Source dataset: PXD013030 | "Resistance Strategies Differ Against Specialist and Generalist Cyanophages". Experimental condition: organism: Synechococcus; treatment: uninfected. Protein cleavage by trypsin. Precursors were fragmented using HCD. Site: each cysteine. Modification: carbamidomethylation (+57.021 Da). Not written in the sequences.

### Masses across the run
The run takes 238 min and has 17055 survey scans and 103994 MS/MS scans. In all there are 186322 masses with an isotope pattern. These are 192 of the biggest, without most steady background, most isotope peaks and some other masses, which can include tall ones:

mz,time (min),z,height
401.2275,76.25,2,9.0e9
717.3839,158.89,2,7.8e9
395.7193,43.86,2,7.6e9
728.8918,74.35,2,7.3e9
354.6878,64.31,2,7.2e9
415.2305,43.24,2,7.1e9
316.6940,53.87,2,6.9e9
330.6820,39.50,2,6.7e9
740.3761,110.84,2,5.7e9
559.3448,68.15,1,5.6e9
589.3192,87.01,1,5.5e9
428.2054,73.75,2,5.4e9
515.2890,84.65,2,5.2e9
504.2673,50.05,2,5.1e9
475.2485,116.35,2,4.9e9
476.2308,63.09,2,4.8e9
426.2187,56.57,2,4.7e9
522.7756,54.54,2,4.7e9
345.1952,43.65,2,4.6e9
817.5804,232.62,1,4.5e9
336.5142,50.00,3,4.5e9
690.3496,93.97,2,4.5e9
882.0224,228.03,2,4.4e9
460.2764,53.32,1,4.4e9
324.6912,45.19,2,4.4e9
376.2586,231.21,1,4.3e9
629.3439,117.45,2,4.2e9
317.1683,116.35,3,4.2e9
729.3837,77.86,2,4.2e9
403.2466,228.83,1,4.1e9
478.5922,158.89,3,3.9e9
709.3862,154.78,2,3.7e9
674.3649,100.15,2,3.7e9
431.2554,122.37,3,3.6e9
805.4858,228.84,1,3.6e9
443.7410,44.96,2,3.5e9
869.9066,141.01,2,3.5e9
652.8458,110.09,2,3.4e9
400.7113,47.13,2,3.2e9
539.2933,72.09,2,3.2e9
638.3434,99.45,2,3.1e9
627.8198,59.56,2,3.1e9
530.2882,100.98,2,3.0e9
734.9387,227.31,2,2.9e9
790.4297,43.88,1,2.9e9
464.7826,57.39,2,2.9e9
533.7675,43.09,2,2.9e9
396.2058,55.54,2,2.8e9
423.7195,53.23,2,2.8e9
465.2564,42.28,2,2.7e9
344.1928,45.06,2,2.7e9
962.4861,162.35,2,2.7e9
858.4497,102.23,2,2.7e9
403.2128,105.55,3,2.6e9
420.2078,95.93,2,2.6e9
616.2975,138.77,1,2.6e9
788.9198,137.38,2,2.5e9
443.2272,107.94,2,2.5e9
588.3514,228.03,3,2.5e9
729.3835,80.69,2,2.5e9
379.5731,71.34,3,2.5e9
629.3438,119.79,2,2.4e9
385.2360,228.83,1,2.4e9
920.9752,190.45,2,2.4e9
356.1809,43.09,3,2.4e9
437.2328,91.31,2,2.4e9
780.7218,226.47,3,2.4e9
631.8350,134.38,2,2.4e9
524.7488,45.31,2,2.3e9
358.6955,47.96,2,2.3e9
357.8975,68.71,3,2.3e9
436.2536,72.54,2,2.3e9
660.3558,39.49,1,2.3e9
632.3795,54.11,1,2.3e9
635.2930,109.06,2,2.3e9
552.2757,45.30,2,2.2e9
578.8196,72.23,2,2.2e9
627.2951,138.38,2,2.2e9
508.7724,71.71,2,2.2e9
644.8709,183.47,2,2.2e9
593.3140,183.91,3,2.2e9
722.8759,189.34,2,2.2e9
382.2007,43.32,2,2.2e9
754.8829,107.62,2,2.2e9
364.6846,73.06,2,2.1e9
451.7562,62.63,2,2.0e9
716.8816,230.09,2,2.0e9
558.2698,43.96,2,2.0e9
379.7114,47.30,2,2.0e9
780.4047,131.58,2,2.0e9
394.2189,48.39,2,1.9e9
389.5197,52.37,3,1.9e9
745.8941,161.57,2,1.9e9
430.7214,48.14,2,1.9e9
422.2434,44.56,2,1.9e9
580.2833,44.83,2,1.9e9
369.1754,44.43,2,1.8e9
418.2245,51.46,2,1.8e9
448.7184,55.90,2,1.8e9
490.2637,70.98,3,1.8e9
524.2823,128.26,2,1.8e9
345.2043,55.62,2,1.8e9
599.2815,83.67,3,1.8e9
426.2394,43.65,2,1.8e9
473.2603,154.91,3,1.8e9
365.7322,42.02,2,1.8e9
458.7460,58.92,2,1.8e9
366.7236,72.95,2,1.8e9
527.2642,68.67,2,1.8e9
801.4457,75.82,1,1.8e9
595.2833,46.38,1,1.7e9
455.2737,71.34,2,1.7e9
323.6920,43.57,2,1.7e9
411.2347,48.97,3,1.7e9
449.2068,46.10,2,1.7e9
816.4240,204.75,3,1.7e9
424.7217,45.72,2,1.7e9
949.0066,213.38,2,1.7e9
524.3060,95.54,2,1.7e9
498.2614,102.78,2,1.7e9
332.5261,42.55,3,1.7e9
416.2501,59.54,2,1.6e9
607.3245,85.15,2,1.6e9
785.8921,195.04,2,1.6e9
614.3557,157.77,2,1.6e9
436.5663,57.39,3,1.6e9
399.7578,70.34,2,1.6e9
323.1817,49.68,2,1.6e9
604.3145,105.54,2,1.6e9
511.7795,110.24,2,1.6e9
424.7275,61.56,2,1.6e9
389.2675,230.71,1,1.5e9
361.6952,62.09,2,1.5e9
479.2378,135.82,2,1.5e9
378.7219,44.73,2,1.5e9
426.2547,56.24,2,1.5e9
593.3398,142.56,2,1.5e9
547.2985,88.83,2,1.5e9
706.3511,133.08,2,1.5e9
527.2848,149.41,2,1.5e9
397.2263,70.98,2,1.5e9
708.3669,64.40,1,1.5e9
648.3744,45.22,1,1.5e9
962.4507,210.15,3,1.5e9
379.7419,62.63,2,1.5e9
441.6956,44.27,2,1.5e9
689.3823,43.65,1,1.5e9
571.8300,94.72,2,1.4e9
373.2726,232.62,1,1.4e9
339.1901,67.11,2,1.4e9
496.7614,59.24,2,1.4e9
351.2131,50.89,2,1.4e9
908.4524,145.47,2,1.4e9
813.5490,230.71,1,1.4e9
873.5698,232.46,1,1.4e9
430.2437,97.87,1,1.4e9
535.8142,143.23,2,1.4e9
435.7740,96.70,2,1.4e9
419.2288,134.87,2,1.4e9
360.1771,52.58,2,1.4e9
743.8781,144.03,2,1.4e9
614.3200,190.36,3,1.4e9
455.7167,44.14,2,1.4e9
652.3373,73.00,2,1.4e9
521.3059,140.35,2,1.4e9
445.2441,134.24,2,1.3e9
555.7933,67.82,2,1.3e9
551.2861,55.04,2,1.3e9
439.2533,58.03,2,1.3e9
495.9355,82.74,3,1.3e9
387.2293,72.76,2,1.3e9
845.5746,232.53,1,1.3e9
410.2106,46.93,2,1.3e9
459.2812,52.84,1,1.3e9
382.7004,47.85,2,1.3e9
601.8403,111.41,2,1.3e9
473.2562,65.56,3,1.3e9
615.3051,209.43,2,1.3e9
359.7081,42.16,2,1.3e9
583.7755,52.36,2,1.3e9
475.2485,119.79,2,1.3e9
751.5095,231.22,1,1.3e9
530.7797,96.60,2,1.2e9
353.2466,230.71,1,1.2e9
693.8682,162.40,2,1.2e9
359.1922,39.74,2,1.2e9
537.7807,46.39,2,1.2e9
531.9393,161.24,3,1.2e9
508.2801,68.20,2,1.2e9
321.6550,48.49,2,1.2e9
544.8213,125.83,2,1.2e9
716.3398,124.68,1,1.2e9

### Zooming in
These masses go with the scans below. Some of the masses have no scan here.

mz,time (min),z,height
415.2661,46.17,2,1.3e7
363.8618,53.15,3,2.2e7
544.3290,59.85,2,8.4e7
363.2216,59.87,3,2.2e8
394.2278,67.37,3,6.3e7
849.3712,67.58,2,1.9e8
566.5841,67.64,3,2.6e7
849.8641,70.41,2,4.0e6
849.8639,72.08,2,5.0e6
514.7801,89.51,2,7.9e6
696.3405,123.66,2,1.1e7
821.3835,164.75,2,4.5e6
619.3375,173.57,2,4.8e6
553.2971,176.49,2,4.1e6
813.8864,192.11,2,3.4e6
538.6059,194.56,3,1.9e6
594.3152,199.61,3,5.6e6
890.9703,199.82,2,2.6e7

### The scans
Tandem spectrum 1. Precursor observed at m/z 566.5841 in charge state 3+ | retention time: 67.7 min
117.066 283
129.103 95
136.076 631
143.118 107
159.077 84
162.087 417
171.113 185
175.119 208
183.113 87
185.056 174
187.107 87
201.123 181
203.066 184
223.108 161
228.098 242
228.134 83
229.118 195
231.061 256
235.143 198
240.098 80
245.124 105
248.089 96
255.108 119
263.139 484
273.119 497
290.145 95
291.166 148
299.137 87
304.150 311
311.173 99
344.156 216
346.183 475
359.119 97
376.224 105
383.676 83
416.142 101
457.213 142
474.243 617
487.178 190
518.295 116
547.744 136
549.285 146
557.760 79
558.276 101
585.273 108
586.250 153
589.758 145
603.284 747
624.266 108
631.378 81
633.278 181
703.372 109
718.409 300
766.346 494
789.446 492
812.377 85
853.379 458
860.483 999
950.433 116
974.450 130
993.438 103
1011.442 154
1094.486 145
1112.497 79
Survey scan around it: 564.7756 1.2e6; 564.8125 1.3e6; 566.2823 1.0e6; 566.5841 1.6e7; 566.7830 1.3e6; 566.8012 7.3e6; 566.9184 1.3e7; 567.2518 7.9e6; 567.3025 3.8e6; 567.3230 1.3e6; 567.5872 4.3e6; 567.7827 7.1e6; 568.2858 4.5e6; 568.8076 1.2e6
Best hit: DDQGAVTGTSYEQGNR
Match probability: 99%
Other possibilities: none found
Peak annotations:
117.066 283 ?
129.103 95 ?
136.076 631 imm(Y)
143.118 107 internal AV-CO
159.077 84 internal TG
162.087 417 ?
171.113 185 internal AV
175.119 208 y1
183.113 87 internal VT-H2O
185.056 174 ?
187.107 87 ?
201.123 181 internal VT
203.066 184 a2
223.108 161 ?
228.098 242 ?
228.134 83 internal GAV
229.118 195 ?
231.061 256 b2
235.143 198 ?
240.098 80 ?
245.124 105 ?
248.089 96 ?
255.108 119 ?
263.139 484 ?
273.119 497 ?
290.145 95 ?
291.166 148 ?
299.137 87 ?
304.150 311 ?
311.173 99 ?
344.156 216 ?
346.183 475 y3
359.119 97 b3
376.224 105 ?
383.676 83 y6++
416.142 101 b4
457.213 142 y4-NH3
474.243 617 y4
487.178 190 b5
518.295 116 ?
547.744 136 y10-H2O++
549.285 146 ?
557.760 79 ?
558.276 101 ?
585.273 108 y5-H2O
586.250 153 b6
589.758 145 ?
603.284 747 y5
624.266 108 ?
631.378 81 ?
633.278 181 ?
703.372 109 ?
718.409 300 ?
766.346 494 y6
789.446 492 ?
812.377 85 ?
853.379 458 y7
860.483 999 ?
950.433 116 ?
974.450 130 ?
993.438 103 y9-H2O
1011.442 154 y9
1094.486 145 y10-H2O
1112.497 79 y10

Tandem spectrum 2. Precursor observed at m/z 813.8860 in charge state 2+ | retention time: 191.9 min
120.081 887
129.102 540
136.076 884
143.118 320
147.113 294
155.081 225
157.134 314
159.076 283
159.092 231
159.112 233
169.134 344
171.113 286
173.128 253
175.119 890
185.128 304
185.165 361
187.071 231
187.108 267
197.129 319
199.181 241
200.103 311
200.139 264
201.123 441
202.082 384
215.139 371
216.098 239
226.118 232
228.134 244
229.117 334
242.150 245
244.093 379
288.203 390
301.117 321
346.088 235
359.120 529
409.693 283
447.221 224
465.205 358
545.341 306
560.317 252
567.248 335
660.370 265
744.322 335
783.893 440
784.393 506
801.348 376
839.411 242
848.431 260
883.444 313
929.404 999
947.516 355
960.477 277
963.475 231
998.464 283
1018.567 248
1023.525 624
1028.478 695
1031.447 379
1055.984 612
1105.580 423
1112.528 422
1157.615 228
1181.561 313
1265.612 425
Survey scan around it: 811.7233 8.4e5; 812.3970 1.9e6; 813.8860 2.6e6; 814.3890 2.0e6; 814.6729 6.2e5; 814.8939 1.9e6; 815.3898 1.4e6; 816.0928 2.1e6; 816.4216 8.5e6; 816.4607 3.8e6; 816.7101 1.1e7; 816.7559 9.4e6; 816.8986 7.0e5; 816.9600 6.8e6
Best hit: DQDMICVYVAVGQK at M+1
Match probability: 40%
Other possibilities: another sequence or form (60%)
Peak annotations:
120.081 887 ?
129.102 540 y1-H2O
136.076 884 imm(Y)
143.118 320 ?
147.113 294 y1
155.081 225 ?
157.134 314 ?
159.076 283 ?
159.092 231 ?
159.112 233 ?
169.134 344 ?
171.113 286 ?
173.128 253 ?
175.119 890 ?
185.128 304 ?
185.165 361 ?
187.071 231 ?
187.108 267 ?
197.129 319 ?
199.181 241 ?
200.103 311 ?
200.139 264 ?
201.123 441 ?
202.082 384 ?
215.139 371 ?
216.098 239 a2
226.118 232 ?
228.134 244 ?
229.117 334 ?
242.150 245 ?
244.093 379 b2
288.203 390 ?
301.117 321 ?
346.088 235 ?
359.120 529 b3
409.693 283 ?
447.221 224 ?
465.205 358 ?
545.341 306 ?
560.317 252 ?
567.248 335 ?
660.370 265 ?
744.322 335 ?
783.893 440 ?
784.393 506 ?
801.348 376 ?
839.411 242 ?
848.431 260 ?
883.444 313 ?
929.404 999 ?
947.516 355 ?
960.477 277 ?
963.475 231 ?
998.464 283 ?
1018.567 248 ?
1023.525 624 y9
1028.478 695 ?
1031.447 379 ?
1055.984 612 ?
1105.580 423 ?
1112.528 422 ?
1157.615 228 ?
1181.561 313 ?
1265.612 425 ?

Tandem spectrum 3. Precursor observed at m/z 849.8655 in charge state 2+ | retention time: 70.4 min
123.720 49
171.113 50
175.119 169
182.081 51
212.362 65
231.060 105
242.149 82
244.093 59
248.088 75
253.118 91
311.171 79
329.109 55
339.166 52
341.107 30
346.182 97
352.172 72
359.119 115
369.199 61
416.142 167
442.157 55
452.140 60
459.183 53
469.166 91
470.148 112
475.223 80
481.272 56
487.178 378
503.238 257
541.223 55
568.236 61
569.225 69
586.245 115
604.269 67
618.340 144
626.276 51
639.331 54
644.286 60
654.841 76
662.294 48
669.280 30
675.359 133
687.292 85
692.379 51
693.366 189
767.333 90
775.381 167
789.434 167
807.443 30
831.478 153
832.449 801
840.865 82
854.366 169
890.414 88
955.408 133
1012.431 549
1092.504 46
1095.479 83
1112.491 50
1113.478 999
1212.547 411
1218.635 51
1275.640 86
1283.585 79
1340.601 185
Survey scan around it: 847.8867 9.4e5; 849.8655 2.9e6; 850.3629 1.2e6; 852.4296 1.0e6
Compared with scan 1, this peptide measures about 0.99 Da heavier. Recurring here: that scan's b2, b3, b4, b5, b6, y1 and y3. Moved by the same mass: that scan's y4 to 475.223, y5 to 604.269, y6 to 767.333, y7 to 854.366, y9 to 1012.431.
Best hit: DDQGAVTGTSYEQ[Deamidated]GNR
Match probability: 85%
Other possibilities: DDQGAVTGTSYEQGN[Deamidated]R (15%)
Peak annotations (top candidate):
123.720 49 ?
171.113 50 internal AV
175.119 169 y1
182.081 51 ?
212.362 65 ?
231.060 105 b2
242.149 82 ?
244.093 59 internal DQ
248.088 75 ?
253.118 91 ?
311.171 79 ?
329.109 55 ?
339.166 52 ?
341.107 30 b3-H2O
346.182 97 y3
352.172 72 ?
359.119 115 b3
369.199 61 ?
416.142 167 b4
442.157 55 ?
452.140 60 ?
459.183 53 a5
469.166 91 b5-H2O
470.148 112 b5-NH3
475.223 80 y4
481.272 56 ?
487.178 378 b5
503.238 257 ?
541.223 55 ?
568.236 61 b6-H2O
569.225 69 b6-NH3
586.245 115 b6
604.269 67 y5
618.340 144 ?
626.276 51 ?
639.331 54 ?
644.286 60 ?
654.841 76 ?
662.294 48 y13-NH3++
669.280 30 b7-H2O
675.359 133 ?
687.292 85 b7
692.379 51 ?
693.366 189 ?
767.333 90 y6
775.381 167 ?
789.434 167 ?
807.443 30 ?
831.478 153 ?
832.449 801 ?
840.865 82 p-H2O++
854.366 169 y7
890.414 88 ?
955.408 133 y8
1012.431 549 y9
1092.504 46 ?
1095.479 83 ?
1112.491 50 ?
1113.478 999 y10
1212.547 411 y11
1218.635 51 ?
1275.640 86 ?
1283.585 79 y12
1340.601 185 y13

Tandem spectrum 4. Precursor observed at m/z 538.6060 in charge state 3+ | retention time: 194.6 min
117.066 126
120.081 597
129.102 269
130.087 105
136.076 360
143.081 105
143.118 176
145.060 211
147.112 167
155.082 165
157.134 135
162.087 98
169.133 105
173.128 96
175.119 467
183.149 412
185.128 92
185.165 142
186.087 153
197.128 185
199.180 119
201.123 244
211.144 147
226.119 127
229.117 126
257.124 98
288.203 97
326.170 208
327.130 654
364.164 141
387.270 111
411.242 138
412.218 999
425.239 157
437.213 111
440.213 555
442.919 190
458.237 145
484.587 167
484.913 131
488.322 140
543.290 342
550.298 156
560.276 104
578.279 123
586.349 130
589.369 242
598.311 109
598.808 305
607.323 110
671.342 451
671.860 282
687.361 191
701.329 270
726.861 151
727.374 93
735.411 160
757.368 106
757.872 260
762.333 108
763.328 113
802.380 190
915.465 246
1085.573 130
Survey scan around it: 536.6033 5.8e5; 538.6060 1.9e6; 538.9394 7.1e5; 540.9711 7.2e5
Best hit: SGQGAQGILDHLFDR
Match probability: 99%
Other possibilities: none found
Peak annotations:
117.066 126 a2
120.081 597 imm(F)
129.102 269 ?
130.087 105 ?
136.076 360 ?
143.081 105 ?
143.118 176 ?
145.060 211 b2
147.112 167 ?
155.082 165 ?
157.134 135 ?
162.087 98 ?
169.133 105 ?
173.128 96 ?
175.119 467 y1
183.149 412 ?
185.128 92 ?
185.165 142 ?
186.087 153 ?
197.128 185 ?
199.180 119 ?
201.123 244 ?
211.144 147 ?
226.119 127 ?
229.117 126 ?
257.124 98 internal QGA
288.203 97 ?
326.170 208 ?
327.130 654 ?
364.164 141 ?
387.270 111 ?
411.242 138 ?
412.218 999 ?
425.239 157 ?
437.213 111 y3
440.213 555 ?
442.919 190 ?
458.237 145 y7++
484.587 167 ?
484.913 131 ?
488.322 140 ?
543.290 342 y9++
550.298 156 y4
560.276 104 ?
578.279 123 ?
586.349 130 ?
589.369 242 ?
598.311 109 y10-H2O++
598.808 305 y10-NH3++
607.323 110 y10++
671.342 451 y12++
671.860 282 ?
687.361 191 y5
701.329 270 ?
726.861 151 y13-NH3++
727.374 93 ?
735.411 160 ?
757.368 106 ?
757.872 260 ?
762.333 108 ?
763.328 113 ?
802.380 190 y6
915.465 246 y7
1085.573 130 y9

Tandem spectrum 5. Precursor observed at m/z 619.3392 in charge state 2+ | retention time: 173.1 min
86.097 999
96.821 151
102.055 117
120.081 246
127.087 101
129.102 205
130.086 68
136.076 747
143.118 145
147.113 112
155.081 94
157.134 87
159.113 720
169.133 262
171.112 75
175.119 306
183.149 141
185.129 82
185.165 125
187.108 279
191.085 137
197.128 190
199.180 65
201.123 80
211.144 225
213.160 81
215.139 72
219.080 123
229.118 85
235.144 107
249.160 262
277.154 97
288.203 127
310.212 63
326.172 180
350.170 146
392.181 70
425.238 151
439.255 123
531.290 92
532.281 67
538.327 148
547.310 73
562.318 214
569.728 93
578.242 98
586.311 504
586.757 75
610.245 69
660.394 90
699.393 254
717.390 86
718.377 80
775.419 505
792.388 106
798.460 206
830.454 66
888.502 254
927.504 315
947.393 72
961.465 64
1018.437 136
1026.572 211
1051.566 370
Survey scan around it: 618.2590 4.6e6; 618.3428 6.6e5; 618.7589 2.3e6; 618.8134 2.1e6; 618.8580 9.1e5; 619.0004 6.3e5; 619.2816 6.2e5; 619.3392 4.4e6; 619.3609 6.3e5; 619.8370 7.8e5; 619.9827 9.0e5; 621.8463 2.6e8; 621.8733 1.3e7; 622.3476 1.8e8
Best hit: SVYLDLTDAIK
Match probability: 99%
Other possibilities: none found
Peak annotations:
86.097 999 imm(L/I)
96.821 151 ?
102.055 117 ?
120.081 246 ?
127.087 101 ?
129.102 205 y1-H2O
130.086 68 y1-NH3
136.076 747 imm(Y)
143.118 145 ?
147.113 112 y1
155.081 94 ?
157.134 87 ?
159.113 720 a2
169.133 262 ?
171.112 75 ?
175.119 306 ?
183.149 141 ?
185.129 82 ?
185.165 125 ?
187.108 279 b2
191.085 137 ?
197.128 190 ?
199.180 65 ?
201.123 80 ?
211.144 225 ?
213.160 81 ?
215.139 72 ?
219.080 123 ?
229.118 85 ?
235.144 107 ?
249.160 262 ?
277.154 97 ?
288.203 127 ?
310.212 63 ?
326.172 180 ?
350.170 146 b3
392.181 70 internal YLD
425.238 151 ?
439.255 123 ?
531.290 92 ?
532.281 67 ?
538.327 148 ?
547.310 73 y5
562.318 214 ?
569.728 93 ?
578.242 98 ?
586.311 504 ?
586.757 75 ?
610.245 69 ?
660.394 90 y6
699.393 254 ?
717.390 86 ?
718.377 80 ?
775.419 505 y7
792.388 106 ?
798.460 206 ?
830.454 66 ?
888.502 254 y8
927.504 315 ?
947.393 72 ?
961.465 64 ?
1018.437 136 ?
1026.572 211 ?
1051.566 370 y9

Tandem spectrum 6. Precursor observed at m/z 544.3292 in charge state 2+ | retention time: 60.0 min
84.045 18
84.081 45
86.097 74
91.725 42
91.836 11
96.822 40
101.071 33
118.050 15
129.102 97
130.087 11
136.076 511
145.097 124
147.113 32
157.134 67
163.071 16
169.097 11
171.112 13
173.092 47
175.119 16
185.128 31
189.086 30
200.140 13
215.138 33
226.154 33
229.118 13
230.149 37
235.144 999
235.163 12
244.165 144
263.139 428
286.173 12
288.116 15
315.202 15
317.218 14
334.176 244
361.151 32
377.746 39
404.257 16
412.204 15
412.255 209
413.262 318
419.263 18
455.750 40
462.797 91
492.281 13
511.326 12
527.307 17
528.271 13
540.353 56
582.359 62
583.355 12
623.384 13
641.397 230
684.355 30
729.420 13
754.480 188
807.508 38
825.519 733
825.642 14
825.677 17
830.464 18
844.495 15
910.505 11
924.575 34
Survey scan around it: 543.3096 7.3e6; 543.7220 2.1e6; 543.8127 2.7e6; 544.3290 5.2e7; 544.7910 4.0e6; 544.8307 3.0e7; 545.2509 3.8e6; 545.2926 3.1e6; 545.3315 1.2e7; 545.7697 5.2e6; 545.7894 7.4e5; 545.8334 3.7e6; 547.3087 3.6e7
Best hit: YVALTKPAPK
Match probability: 99%
Other possibilities: none found
Peak annotations:
84.045 18 ?
84.081 45 imm(K-NH3)
86.097 74 imm(L/I)
91.725 42 ?
91.836 11 ?
96.822 40 ?
101.071 33 ?
118.050 15 ?
129.102 97 y1-H2O
130.087 11 y1-NH3
136.076 511 imm(Y)
145.097 124 ?
147.113 32 y1
157.134 67 internal AL-CO
163.071 16 ?
169.097 11 internal PA
171.112 13 internal VA
173.092 47 ?
175.119 16 ?
185.128 31 internal AL
189.086 30 ?
200.140 13 ?
215.138 33 internal LT
226.154 33 y2-H2O
229.118 13 ?
230.149 37 internal TK
235.144 999 a2
235.163 12 ?
244.165 144 y2
263.139 428 b2
286.173 12 internal ALT
288.116 15 ?
315.202 15 y3
317.218 14 ?
334.176 244 b3
361.151 32 ?
377.746 39 y7++
404.257 16 y8-H2O++
412.204 15 ?
412.255 209 y4
413.262 318 y8++
419.263 18 ?
455.750 40 ?
462.797 91 y9++
492.281 13 ?
511.326 12 ?
527.307 17 ?
528.271 13 ?
540.353 56 y5
582.359 62 ?
583.355 12 ?
623.384 13 y6-H2O
641.397 230 y6
684.355 30 ?
729.420 13 ?
754.480 188 y7
807.508 38 y8-H2O
825.519 733 y8
825.642 14 ?
825.677 17 ?
830.464 18 ?
844.495 15 b8
910.505 11 ?
924.575 34 ?

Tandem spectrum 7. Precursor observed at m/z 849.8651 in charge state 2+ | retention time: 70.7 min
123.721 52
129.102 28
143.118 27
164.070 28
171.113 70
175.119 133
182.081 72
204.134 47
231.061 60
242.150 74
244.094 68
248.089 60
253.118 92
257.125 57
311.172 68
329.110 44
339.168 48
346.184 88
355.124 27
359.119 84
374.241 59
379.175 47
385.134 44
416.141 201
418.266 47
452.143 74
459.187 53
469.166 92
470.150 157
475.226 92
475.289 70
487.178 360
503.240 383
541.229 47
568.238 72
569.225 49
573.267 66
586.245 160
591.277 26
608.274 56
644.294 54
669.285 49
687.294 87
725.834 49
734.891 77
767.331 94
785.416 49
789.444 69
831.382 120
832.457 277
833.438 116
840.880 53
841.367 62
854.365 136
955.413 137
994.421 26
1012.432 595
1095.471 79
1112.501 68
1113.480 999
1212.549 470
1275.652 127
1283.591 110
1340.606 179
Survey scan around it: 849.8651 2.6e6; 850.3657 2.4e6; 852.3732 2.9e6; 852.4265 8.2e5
Same precursor as scan 3 and at about the same time. The peaks in common include that scan's y6, y7, y8, y9, y10, y11, y12 and y13.
Best hit: DDQGAVTGTSYEQ[Deamidated]GNR
Match probability: 85%
Other possibilities: DDQGAVTGTSYEQGN[Deamidated]R (10%)
Peak annotations (top candidate):
123.721 52 ?
129.102 28 ?
143.118 27 internal AV-CO
164.070 28 ?
171.113 70 internal AV
175.119 133 y1
182.081 72 ?
204.134 47 ?
231.061 60 b2
242.150 74 ?
244.094 68 internal DQ
248.089 60 ?
253.118 92 ?
257.125 57 internal QGA
311.172 68 ?
329.110 44 ?
339.168 48 ?
346.184 88 y3
355.124 27 ?
359.119 84 b3
374.241 59 ?
379.175 47 ?
385.134 44 ?
416.141 201 b4
418.266 47 ?
452.143 74 ?
459.187 53 ?
469.166 92 b5-H2O
470.150 157 b5-NH3
475.226 92 y4
475.289 70 ?
487.178 360 b5
503.240 383 ?
541.229 47 ?
568.238 72 b6-H2O
569.225 49 b6-NH3
573.267 66 ?
586.245 160 b6
591.277 26 ?
608.274 56 ?
644.294 54 ?
669.285 49 b7-H2O
687.294 87 b7
725.834 49 y14-H2O++
734.891 77 ?
767.331 94 y6
785.416 49 ?
789.444 69 ?
831.382 120 ?
832.457 277 ?
833.438 116 ?
840.880 53 ?
841.367 62 ?
854.365 136 y7
955.413 137 y8
994.421 26 y9-H2O
1012.432 595 y9
1095.471 79 ?
1112.501 68 ?
1113.480 999 y10
1212.549 470 y11
1275.652 127 ?
1283.591 110 y12
1340.606 179 y13

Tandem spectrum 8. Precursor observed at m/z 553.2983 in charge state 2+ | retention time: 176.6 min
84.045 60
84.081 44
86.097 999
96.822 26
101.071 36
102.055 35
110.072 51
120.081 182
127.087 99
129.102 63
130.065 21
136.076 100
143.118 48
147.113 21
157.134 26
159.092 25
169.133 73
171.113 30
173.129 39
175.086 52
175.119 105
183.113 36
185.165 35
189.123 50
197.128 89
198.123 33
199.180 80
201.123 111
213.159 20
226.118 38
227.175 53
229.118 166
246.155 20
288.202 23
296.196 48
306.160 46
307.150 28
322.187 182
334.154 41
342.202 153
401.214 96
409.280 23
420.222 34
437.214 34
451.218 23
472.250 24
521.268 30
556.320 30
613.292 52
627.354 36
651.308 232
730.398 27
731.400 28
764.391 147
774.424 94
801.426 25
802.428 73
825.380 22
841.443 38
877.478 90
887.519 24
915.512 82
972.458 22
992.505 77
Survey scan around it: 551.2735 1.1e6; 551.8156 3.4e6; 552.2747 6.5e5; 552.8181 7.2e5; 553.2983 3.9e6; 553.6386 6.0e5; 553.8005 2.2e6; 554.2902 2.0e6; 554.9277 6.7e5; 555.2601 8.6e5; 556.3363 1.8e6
Best hit: IDLLVDDFR
Match probability: 99%
Other possibilities: none found
Peak annotations:
84.045 60 ?
84.081 44 ?
86.097 999 imm(L/I)
96.822 26 ?
101.071 36 ?
102.055 35 ?
110.072 51 ?
120.081 182 imm(F)
127.087 99 ?
129.102 63 ?
130.065 21 ?
136.076 100 ?
143.118 48 ?
147.113 21 ?
157.134 26 ?
159.092 25 ?
169.133 73 ?
171.113 30 ?
173.129 39 ?
175.086 52 ?
175.119 105 y1
183.113 36 ?
185.165 35 internal LV-CO
189.123 50 ?
197.128 89 ?
198.123 33 ?
199.180 80 internal LL-CO
201.123 111 a2
213.159 20 internal LV
226.118 38 ?
227.175 53 internal LL
229.118 166 b2
246.155 20 ?
288.202 23 ?
296.196 48 ?
306.160 46 ?
307.150 28 ?
322.187 182 y2
334.154 41 ?
342.202 153 b3
401.214 96 ?
409.280 23 ?
420.222 34 ?
437.214 34 y3
451.218 23 ?
472.250 24 ?
521.268 30 ?
556.320 30 ?
613.292 52 ?
627.354 36 ?
651.308 232 y5
730.398 27 ?
731.400 28 ?
764.391 147 y6
774.424 94 ?
801.426 25 ?
802.428 73 ?
825.380 22 ?
841.443 38 ?
877.478 90 y7
887.519 24 ?
915.512 82 ?
972.458 22 ?
992.505 77 y8

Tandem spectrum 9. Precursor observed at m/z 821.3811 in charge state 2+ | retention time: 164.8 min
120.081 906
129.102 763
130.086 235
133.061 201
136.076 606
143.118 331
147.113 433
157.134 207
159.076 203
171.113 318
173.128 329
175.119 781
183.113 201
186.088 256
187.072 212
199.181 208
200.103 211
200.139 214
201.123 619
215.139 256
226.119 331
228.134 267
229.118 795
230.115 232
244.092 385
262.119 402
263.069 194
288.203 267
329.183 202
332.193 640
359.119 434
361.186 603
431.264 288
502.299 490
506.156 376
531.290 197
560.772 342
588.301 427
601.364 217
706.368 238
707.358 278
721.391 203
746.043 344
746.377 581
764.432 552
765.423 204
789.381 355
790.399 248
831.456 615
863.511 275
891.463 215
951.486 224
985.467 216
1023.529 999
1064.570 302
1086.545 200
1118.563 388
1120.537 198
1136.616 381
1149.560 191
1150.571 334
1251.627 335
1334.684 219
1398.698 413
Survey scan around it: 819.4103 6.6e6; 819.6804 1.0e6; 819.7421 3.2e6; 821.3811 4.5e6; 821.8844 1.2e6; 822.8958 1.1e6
Best hit: DQDM[Oxidation]ICVYVAVGQK
Match probability: 99%
Other possibilities: none found
Peak annotations:
120.081 906 ?
129.102 763 y1-H2O
130.086 235 y1-NH3
133.061 201 ?
136.076 606 imm(Y)
143.118 331 ?
147.113 433 y1
157.134 207 ?
159.076 203 ?
171.113 318 ?
173.128 329 ?
175.119 781 ?
183.113 201 ?
186.088 256 ?
187.072 212 ?
199.181 208 ?
200.103 211 ?
200.139 214 ?
201.123 619 ?
215.139 256 ?
226.119 331 ?
228.134 267 internal AVG
229.118 795 ?
230.115 232 ?
244.092 385 b2
262.119 402 ?
263.069 194 ?
288.203 267 ?
329.183 202 ?
332.193 640 y3
359.119 434 b3
361.186 603 ?
431.264 288 y4
502.299 490 y5
506.156 376 b4
531.290 197 ?
560.772 342 ?
588.301 427 ?
601.364 217 y6
706.368 238 ?
707.358 278 ?
721.391 203 ?
746.043 344 ?
746.377 581 ?
764.432 552 y7
765.423 204 ?
789.381 355 p-CH4SO++
790.399 248 ?
831.456 615 ?
863.511 275 y8
891.463 215 ?
951.486 224 ?
985.467 216 ?
1023.529 999 y9
1064.570 302 ?
1086.545 200 ?
1118.563 388 ?
1120.537 198 ?
1136.616 381 y10
1149.560 191 ?
1150.571 334 ?
1251.627 335 ?
1334.684 219 y12-CH4SO
1398.698 413 y12

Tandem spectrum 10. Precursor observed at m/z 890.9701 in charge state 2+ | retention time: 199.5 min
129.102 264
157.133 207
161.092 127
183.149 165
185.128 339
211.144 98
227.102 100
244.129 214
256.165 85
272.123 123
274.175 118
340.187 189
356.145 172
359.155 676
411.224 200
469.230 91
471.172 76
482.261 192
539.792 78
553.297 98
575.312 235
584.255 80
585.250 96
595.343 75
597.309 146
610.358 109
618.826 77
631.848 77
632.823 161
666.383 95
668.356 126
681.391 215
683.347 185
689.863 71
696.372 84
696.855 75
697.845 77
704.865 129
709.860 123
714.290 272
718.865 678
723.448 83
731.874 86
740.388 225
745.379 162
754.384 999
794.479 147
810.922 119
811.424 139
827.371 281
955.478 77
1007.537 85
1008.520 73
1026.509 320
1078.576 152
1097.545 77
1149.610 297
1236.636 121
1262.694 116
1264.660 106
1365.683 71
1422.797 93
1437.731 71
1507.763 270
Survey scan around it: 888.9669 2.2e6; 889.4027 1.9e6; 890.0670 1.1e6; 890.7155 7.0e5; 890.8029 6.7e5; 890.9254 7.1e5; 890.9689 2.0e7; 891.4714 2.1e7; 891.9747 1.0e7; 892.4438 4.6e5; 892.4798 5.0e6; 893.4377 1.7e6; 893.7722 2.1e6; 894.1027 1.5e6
Best hit: SGVDPEELKAPIEAALAA
Match probability: 99%
Other possibilities: none found
Peak annotations:
129.102 264 ?
157.133 207 internal AL-CO
161.092 127 y2
183.149 165 internal PI-CO
185.128 339 internal AL
211.144 98 internal PI
227.102 100 internal PE
244.129 214 b3
256.165 85 y3-H2O
272.123 123 internal GVD
274.175 118 y3
340.187 189 internal PIE
356.145 172 internal PEE
359.155 676 b4
411.224 200 internal APIE
469.230 91 b9-H2O++
471.172 76 internal DPEE
482.261 192 internal PIEAA
539.792 78 ?
553.297 98 ?
575.312 235 ?
584.255 80 ?
585.250 96 b6
595.343 75 internal PIEAAL
597.309 146 ?
610.358 109 ?
618.826 77 b12++
631.848 77 ?
632.823 161 ?
666.383 95 ?
668.356 126 internal PEELKA
681.391 215 ?
683.347 185 b13++
689.863 71 ?
696.372 84 ?
696.855 75 ?
697.845 77 ?
704.865 129 ?
709.860 123 b14-H2O++
714.290 272 b7
718.865 678 b14++
723.448 83 ?
731.874 86 ?
740.388 225 ?
745.379 162 b15-H2O++
754.384 999 b15++
794.479 147 ?
810.922 119 b16++
811.424 139 b16++ isotope
827.371 281 b8
955.478 77 b9
1007.537 85 ?
1008.520 73 ?
1026.509 320 b10
1078.576 152 ?
1097.545 77 ?
1149.610 297 ?
1236.636 121 b12
1262.694 116 ?
1264.660 106 ?
1365.683 71 b13
1422.797 93 y14
1437.731 71 ?
1507.763 270 b15

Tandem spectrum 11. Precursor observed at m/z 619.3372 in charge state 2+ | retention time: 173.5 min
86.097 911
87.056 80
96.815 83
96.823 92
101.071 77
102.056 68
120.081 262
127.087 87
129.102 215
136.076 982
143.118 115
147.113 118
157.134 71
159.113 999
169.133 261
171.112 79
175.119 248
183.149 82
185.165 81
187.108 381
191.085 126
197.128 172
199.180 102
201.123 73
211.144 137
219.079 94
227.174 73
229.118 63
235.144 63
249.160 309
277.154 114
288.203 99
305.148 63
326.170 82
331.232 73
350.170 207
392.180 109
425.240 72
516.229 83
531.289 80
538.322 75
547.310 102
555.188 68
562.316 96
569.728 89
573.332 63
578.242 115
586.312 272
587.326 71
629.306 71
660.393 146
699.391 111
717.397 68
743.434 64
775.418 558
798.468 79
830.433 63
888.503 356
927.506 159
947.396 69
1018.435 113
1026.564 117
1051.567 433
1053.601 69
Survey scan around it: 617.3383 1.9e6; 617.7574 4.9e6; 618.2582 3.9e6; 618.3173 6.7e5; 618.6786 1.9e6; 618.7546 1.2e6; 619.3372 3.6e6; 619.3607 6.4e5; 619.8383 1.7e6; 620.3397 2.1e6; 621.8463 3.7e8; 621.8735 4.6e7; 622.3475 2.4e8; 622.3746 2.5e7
Same precursor as scan 5 and at about the same time. Shared peaks include that scan's b2, b3, y1, y5, y6, y7, y8 and y9.
Best hit: SVYLDLTDAIK
Match probability: 99%
Other possibilities: none found
Peak annotations:
86.097 911 imm(L/I)
87.056 80 ?
96.815 83 ?
96.823 92 ?
101.071 77 ?
102.056 68 ?
120.081 262 ?
127.087 87 ?
129.102 215 y1-H2O
136.076 982 imm(Y)
143.118 115 ?
147.113 118 y1
157.134 71 ?
159.113 999 a2
169.133 261 ?
171.112 79 ?
175.119 248 ?
183.149 82 ?
185.165 81 ?
187.108 381 b2
191.085 126 ?
197.128 172 ?
199.180 102 ?
201.123 73 internal LD-CO
211.144 137 ?
219.079 94 ?
227.174 73 ?
229.118 63 internal LD
235.144 63 ?
249.160 309 internal YL-CO
277.154 114 internal YL
288.203 99 ?
305.148 63 ?
326.170 82 ?
331.232 73 y3
350.170 207 b3
392.180 109 internal YLD
425.240 72 ?
516.229 83 ?
531.289 80 ?
538.322 75 ?
547.310 102 y5
555.188 68 ?
562.316 96 ?
569.728 89 ?
573.332 63 ?
578.242 115 ?
586.312 272 ?
587.326 71 ?
629.306 71 ?
660.393 146 y6
699.391 111 ?
717.397 68 ?
743.434 64 ?
775.418 558 y7
798.468 79 ?
830.433 63 ?
888.503 356 y8
927.506 159 ?
947.396 69 ?
1018.435 113 ?
1026.564 117 ?
1051.567 433 y9
1053.601 69 ?

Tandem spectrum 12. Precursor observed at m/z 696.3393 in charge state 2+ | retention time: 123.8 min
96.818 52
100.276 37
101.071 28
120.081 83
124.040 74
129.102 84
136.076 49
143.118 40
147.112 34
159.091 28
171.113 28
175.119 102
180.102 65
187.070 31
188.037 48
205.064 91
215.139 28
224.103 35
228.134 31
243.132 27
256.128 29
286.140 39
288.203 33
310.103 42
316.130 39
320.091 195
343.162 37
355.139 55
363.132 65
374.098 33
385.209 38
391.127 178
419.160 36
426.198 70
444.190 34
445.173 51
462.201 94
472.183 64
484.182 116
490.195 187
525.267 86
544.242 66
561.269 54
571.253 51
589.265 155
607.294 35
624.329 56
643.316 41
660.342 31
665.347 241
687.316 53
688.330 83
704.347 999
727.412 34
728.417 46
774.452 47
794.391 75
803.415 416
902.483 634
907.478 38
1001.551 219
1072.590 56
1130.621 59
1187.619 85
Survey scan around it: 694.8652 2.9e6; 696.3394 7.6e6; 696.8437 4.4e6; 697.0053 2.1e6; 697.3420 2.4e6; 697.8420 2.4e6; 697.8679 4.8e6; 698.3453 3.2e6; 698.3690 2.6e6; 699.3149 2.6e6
Best hit: GM[Oxidation]DAVVVPGGFGNR
Match probability: 99%
Other possibilities: none found
Peak annotations:
96.818 52 ?
100.276 37 ?
101.071 28 ?
120.081 83 imm(F)
124.040 74 ?
129.102 84 ?
136.076 49 ?
143.118 40 internal AV-CO
147.112 34 ?
159.091 28 ?
171.113 28 internal AV
175.119 102 y1
180.102 65 ?
187.070 31 internal DA
188.037 48 ?
205.064 91 b2
215.139 28 ?
224.103 35 ?
228.134 31 ?
243.132 27 ?
256.128 29 ?
286.140 39 internal DAV
288.203 33 ?
310.103 42 ?
316.130 39 ?
320.091 195 b3
343.162 37 ?
355.139 55 ?
363.132 65 a4
374.098 33 ?
385.209 38 internal DAVV
391.127 178 b4
419.160 36 ?
426.198 70 b5-CH4SO
444.190 34 ?
445.173 51 ?
462.201 94 a5
472.183 64 b5-H2O
484.182 116 ?
490.195 187 b5
525.267 86 b6-CH4SO
544.242 66 ?
561.269 54 a6
571.253 51 b6-H2O
589.265 155 b6
607.294 35 y6
624.329 56 ?
643.316 41 ?
660.342 31 a7
665.347 241 ?
687.316 53 y7-NH3
688.330 83 b7
704.347 999 y7
727.412 34 ?
728.417 46 ?
774.452 47 ?
794.391 75 ?
803.415 416 y8
902.483 634 y9
907.478 38 ?
1001.551 219 y10
1072.590 56 y11
1130.621 59 ?
1187.619 85 y12

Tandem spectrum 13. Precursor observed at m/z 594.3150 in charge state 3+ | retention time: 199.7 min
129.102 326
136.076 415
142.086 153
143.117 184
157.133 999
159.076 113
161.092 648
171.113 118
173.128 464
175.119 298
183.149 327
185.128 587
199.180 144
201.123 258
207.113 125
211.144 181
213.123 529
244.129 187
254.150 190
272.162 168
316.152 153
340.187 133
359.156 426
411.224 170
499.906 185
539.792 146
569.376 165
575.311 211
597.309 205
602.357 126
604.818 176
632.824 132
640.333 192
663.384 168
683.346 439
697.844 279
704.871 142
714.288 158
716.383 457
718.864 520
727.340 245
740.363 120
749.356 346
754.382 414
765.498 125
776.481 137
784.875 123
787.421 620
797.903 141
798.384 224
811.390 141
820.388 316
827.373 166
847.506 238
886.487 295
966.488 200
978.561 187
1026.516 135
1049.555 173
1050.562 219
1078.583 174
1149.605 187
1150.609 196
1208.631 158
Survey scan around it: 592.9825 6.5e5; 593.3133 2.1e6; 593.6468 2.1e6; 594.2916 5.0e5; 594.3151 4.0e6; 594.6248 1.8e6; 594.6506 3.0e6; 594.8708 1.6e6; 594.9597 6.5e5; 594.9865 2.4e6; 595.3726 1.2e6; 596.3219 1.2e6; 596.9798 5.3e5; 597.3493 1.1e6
The same neutral mass as scan 10, in a different charge state and at about the same time. Shared peaks include that scan's b4, b7, b8, b10, b13++, b14++, b15++ and y2.
Best hit: SGVDPEELKAPIEAALAA
Match probability: 99%
Other possibilities: none found
Peak annotations:
129.102 326 ?
136.076 415 ?
142.086 153 ?
143.117 184 ?
157.133 999 ?
159.076 113 ?
161.092 648 y2
171.113 118 ?
173.128 464 ?
175.119 298 ?
183.149 327 ?
185.128 587 ?
199.180 144 ?
201.123 258 ?
207.113 125 ?
211.144 181 ?
213.123 529 ?
244.129 187 b3
254.150 190 ?
272.162 168 ?
316.152 153 ?
340.187 133 ?
359.156 426 b4
411.224 170 ?
499.906 185 ?
539.792 146 ?
569.376 165 ?
575.311 211 ?
597.309 205 ?
602.357 126 ?
604.818 176 ?
632.824 132 ?
640.333 192 ?
663.384 168 ?
683.346 439 b13++
697.844 279 ?
704.871 142 ?
714.288 158 b7
716.383 457 ?
718.864 520 b14++
727.340 245 ?
740.363 120 ?
749.356 346 ?
754.382 414 b15++
765.498 125 ?
776.481 137 ?
784.875 123 ?
787.421 620 ?
797.903 141 ?
798.384 224 ?
811.390 141 ?
820.388 316 ?
827.373 166 b8
847.506 238 ?
886.487 295 ?
966.488 200 ?
978.561 187 ?
1026.516 135 b10
1049.555 173 ?
1050.562 219 ?
1078.583 174 ?
1149.605 187 ?
1150.609 196 ?
1208.631 158 ?
Likely interfering peptide: ALSIDAGTYVAGFSHLR (3+), giving y1 175.119, b2 185.128, b3 272.162, y6 716.383, y7 787.421, y8 886.487, y9 1049.555

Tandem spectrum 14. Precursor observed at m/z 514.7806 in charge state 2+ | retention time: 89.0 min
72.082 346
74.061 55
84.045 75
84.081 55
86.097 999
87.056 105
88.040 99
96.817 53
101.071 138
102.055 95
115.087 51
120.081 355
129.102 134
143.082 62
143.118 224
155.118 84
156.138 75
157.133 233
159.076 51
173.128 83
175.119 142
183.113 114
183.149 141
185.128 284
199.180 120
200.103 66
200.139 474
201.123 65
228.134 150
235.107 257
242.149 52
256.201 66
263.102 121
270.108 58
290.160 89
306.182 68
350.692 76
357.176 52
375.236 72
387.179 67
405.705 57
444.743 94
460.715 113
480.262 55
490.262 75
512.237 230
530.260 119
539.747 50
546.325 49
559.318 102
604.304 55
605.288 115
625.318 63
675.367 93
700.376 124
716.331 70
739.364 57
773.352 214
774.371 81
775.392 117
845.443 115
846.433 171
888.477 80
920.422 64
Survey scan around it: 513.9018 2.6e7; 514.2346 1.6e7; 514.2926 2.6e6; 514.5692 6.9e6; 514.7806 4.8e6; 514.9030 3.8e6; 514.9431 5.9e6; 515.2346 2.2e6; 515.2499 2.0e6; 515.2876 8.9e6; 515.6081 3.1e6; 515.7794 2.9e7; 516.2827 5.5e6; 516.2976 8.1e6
Best hit: SLQPPAPYR
Match probability: 90%
Other possibilities: none found
Peak annotations:
72.082 346 ?
74.061 55 ?
84.045 75 imm(Q-NH3)
84.081 55 ?
86.097 999 imm(L/I)
87.056 105 ?
88.040 99 ?
96.817 53 ?
101.071 138 imm(Q)
102.055 95 ?
115.087 51 ?
120.081 355 ?
129.102 134 ?
143.082 62 ?
143.118 224 ?
155.118 84 ?
156.138 75 ?
157.133 233 ?
159.076 51 ?
173.128 83 a2
175.119 142 y1
183.113 114 b2-H2O
183.149 141 ?
185.128 284 ?
199.180 120 ?
200.103 66 ?
200.139 474 ?
201.123 65 b2
228.134 150 ?
235.107 257 ?
242.149 52 ?
256.201 66 ?
263.102 121 ?
270.108 58 ?
290.160 89 ?
306.182 68 ?
350.692 76 y6++
357.176 52 ?
375.236 72 ?
387.179 67 ?
405.705 57 ?
444.743 94 ?
460.715 113 ?
480.262 55 ?
490.262 75 ?
512.237 230 ?
530.260 119 ?
539.747 50 ?
546.325 49 ?
559.318 102 ?
604.304 55 ?
605.288 115 ?
625.318 63 ?
675.367 93 ?
700.376 124 y6
716.331 70 ?
739.364 57 ?
773.352 214 ?
774.371 81 ?
775.392 117 ?
845.443 115 ?
846.433 171 ?
888.477 80 ?
920.422 64 ?

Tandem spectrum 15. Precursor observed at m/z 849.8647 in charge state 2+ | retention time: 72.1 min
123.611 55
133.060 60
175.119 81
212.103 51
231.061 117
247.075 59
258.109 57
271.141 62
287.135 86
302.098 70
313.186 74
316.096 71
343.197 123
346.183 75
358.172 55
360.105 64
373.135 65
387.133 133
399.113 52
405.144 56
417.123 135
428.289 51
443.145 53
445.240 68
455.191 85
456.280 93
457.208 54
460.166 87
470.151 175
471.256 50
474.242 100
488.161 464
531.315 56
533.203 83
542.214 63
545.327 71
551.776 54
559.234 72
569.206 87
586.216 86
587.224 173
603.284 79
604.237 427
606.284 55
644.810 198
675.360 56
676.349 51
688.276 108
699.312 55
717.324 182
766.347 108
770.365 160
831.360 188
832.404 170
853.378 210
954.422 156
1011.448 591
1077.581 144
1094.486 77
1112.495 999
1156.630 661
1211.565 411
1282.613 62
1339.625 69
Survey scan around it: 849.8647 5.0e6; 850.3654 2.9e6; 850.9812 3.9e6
Same precursor as scan 7. A modification may sit on another residue here, which would move the fragments between the two sites. Shared peaks include scan 7's b2, y1 and y3.
Best hit: DDQ[Deamidated]GAVTGTSYEQGNR
Match probability: 99%
Other possibilities: none found
Peak annotations:
123.611 55 ?
133.060 60 ?
175.119 81 y1
212.103 51 ?
231.061 117 b2
247.075 59 ?
258.109 57 internal EQ
271.141 62 ?
287.135 86 ?
302.098 70 internal DQ[Deamidated]G
313.186 74 ?
316.096 71 ?
343.197 123 ?
346.183 75 y3
358.172 55 ?
360.105 64 b3
373.135 65 internal DQ[Deamidated]GA
387.133 133 ?
399.113 52 b4-H2O
405.144 56 ?
417.123 135 b4
428.289 51 ?
443.145 53 ?
445.240 68 ?
455.191 85 ?
456.280 93 ?
457.208 54 ?
460.166 87 a5
470.151 175 b5-H2O
471.256 50 ?
474.242 100 y4
488.161 464 b5
531.315 56 ?
533.203 83 ?
542.214 63 ?
545.327 71 ?
551.776 54 ?
559.234 72 a6
569.206 87 ?
586.216 86 ?
587.224 173 b6
603.284 79 y5
604.237 427 ?
606.284 55 y11++
644.810 198 ?
675.360 56 ?
676.349 51 ?
688.276 108 b7
699.312 55 ?
717.324 182 ?
766.347 108 y6
770.365 160 ?
831.360 188 ?
832.404 170 ?
853.378 210 y7
954.422 156 y8
1011.448 591 y9
1077.581 144 ?
1094.486 77 y10-H2O
1112.495 999 y10
1156.630 661 ?
1211.565 411 y11
1282.613 62 ?
1339.625 69 y13

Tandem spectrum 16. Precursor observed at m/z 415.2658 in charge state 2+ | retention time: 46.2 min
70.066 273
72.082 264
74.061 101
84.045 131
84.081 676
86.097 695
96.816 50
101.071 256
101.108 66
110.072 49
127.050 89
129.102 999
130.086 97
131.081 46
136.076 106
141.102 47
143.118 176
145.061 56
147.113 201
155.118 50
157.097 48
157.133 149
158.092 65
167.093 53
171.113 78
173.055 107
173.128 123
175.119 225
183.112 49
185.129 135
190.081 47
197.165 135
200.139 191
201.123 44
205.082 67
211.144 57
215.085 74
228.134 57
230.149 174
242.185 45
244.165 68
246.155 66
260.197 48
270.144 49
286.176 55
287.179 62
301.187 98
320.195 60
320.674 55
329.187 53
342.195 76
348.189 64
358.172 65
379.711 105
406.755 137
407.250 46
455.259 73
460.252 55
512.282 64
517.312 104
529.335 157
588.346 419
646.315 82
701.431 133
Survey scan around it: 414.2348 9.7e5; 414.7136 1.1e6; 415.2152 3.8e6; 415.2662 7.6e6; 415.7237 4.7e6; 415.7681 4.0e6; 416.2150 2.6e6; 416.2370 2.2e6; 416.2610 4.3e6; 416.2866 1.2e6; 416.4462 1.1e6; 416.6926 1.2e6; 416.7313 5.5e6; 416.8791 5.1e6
Best hit: KIAQITR
Match probability: 99%
Other possibilities: none found
Peak annotations:
70.066 273 ?
72.082 264 ?
74.061 101 imm(T)
84.045 131 imm(Q-NH3)
84.081 676 imm(K-NH3)
86.097 695 imm(L/I)
96.816 50 ?
101.071 256 imm(Q)
101.108 66 a1
110.072 49 ?
127.050 89 ?
129.102 999 ?
130.086 97 ?
131.081 46 ?
136.076 106 ?
141.102 47 ?
143.118 176 ?
145.061 56 ?
147.113 201 ?
155.118 50 ?
157.097 48 ?
157.133 149 ?
158.092 65 y1-NH3
167.093 53 ?
171.113 78 ?
173.055 107 ?
173.128 123 ?
175.119 225 y1
183.112 49 ?
185.129 135 ?
190.081 47 ?
197.165 135 ?
200.139 191 ?
201.123 44 ?
205.082 67 ?
211.144 57 ?
215.085 74 ?
228.134 57 ?
230.149 174 ?
242.185 45 b2
244.165 68 ?
246.155 66 ?
260.197 48 ?
270.144 49 ?
286.176 55 ?
287.179 62 ?
301.187 98 ?
320.195 60 ?
320.674 55 ?
329.187 53 ?
342.195 76 ?
348.189 64 ?
358.172 65 ?
379.711 105 ?
406.755 137 p-NH3++
407.250 46 ?
455.259 73 ?
460.252 55 ?
512.282 64 ?
517.312 104 y4
529.335 157 ?
588.346 419 y5
646.315 82 ?
701.431 133 y6

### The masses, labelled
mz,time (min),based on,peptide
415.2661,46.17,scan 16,KIAQITR
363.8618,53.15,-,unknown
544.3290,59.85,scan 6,YVALTKPAPK
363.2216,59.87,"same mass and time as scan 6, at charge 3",YVALTKPAPK
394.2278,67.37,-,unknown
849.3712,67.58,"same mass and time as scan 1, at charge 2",DDQGAVTGTSYEQGNR
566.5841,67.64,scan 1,DDQGAVTGTSYEQGNR
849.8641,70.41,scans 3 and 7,DDQGAVTGTSYEQ[Deamidated]GNR (site uncertain)
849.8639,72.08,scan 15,DDQ[Deamidated]GAVTGTSYEQGNR
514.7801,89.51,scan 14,SLQPPAPYR
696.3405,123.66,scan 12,GM[Oxidation]DAVVVPGGFGNR
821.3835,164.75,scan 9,DQDM[Oxidation]ICVYVAVGQK
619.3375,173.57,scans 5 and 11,SVYLDLTDAIK
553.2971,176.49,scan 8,IDLLVDDFR
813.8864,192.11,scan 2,DQDMICVYVAVGQK at M+1 (only a guess)
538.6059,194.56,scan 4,SGQGAQGILDHLFDR
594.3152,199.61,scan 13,SGVDPEELKAPIEAALAA
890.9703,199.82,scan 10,SGVDPEELKAPIEAALAA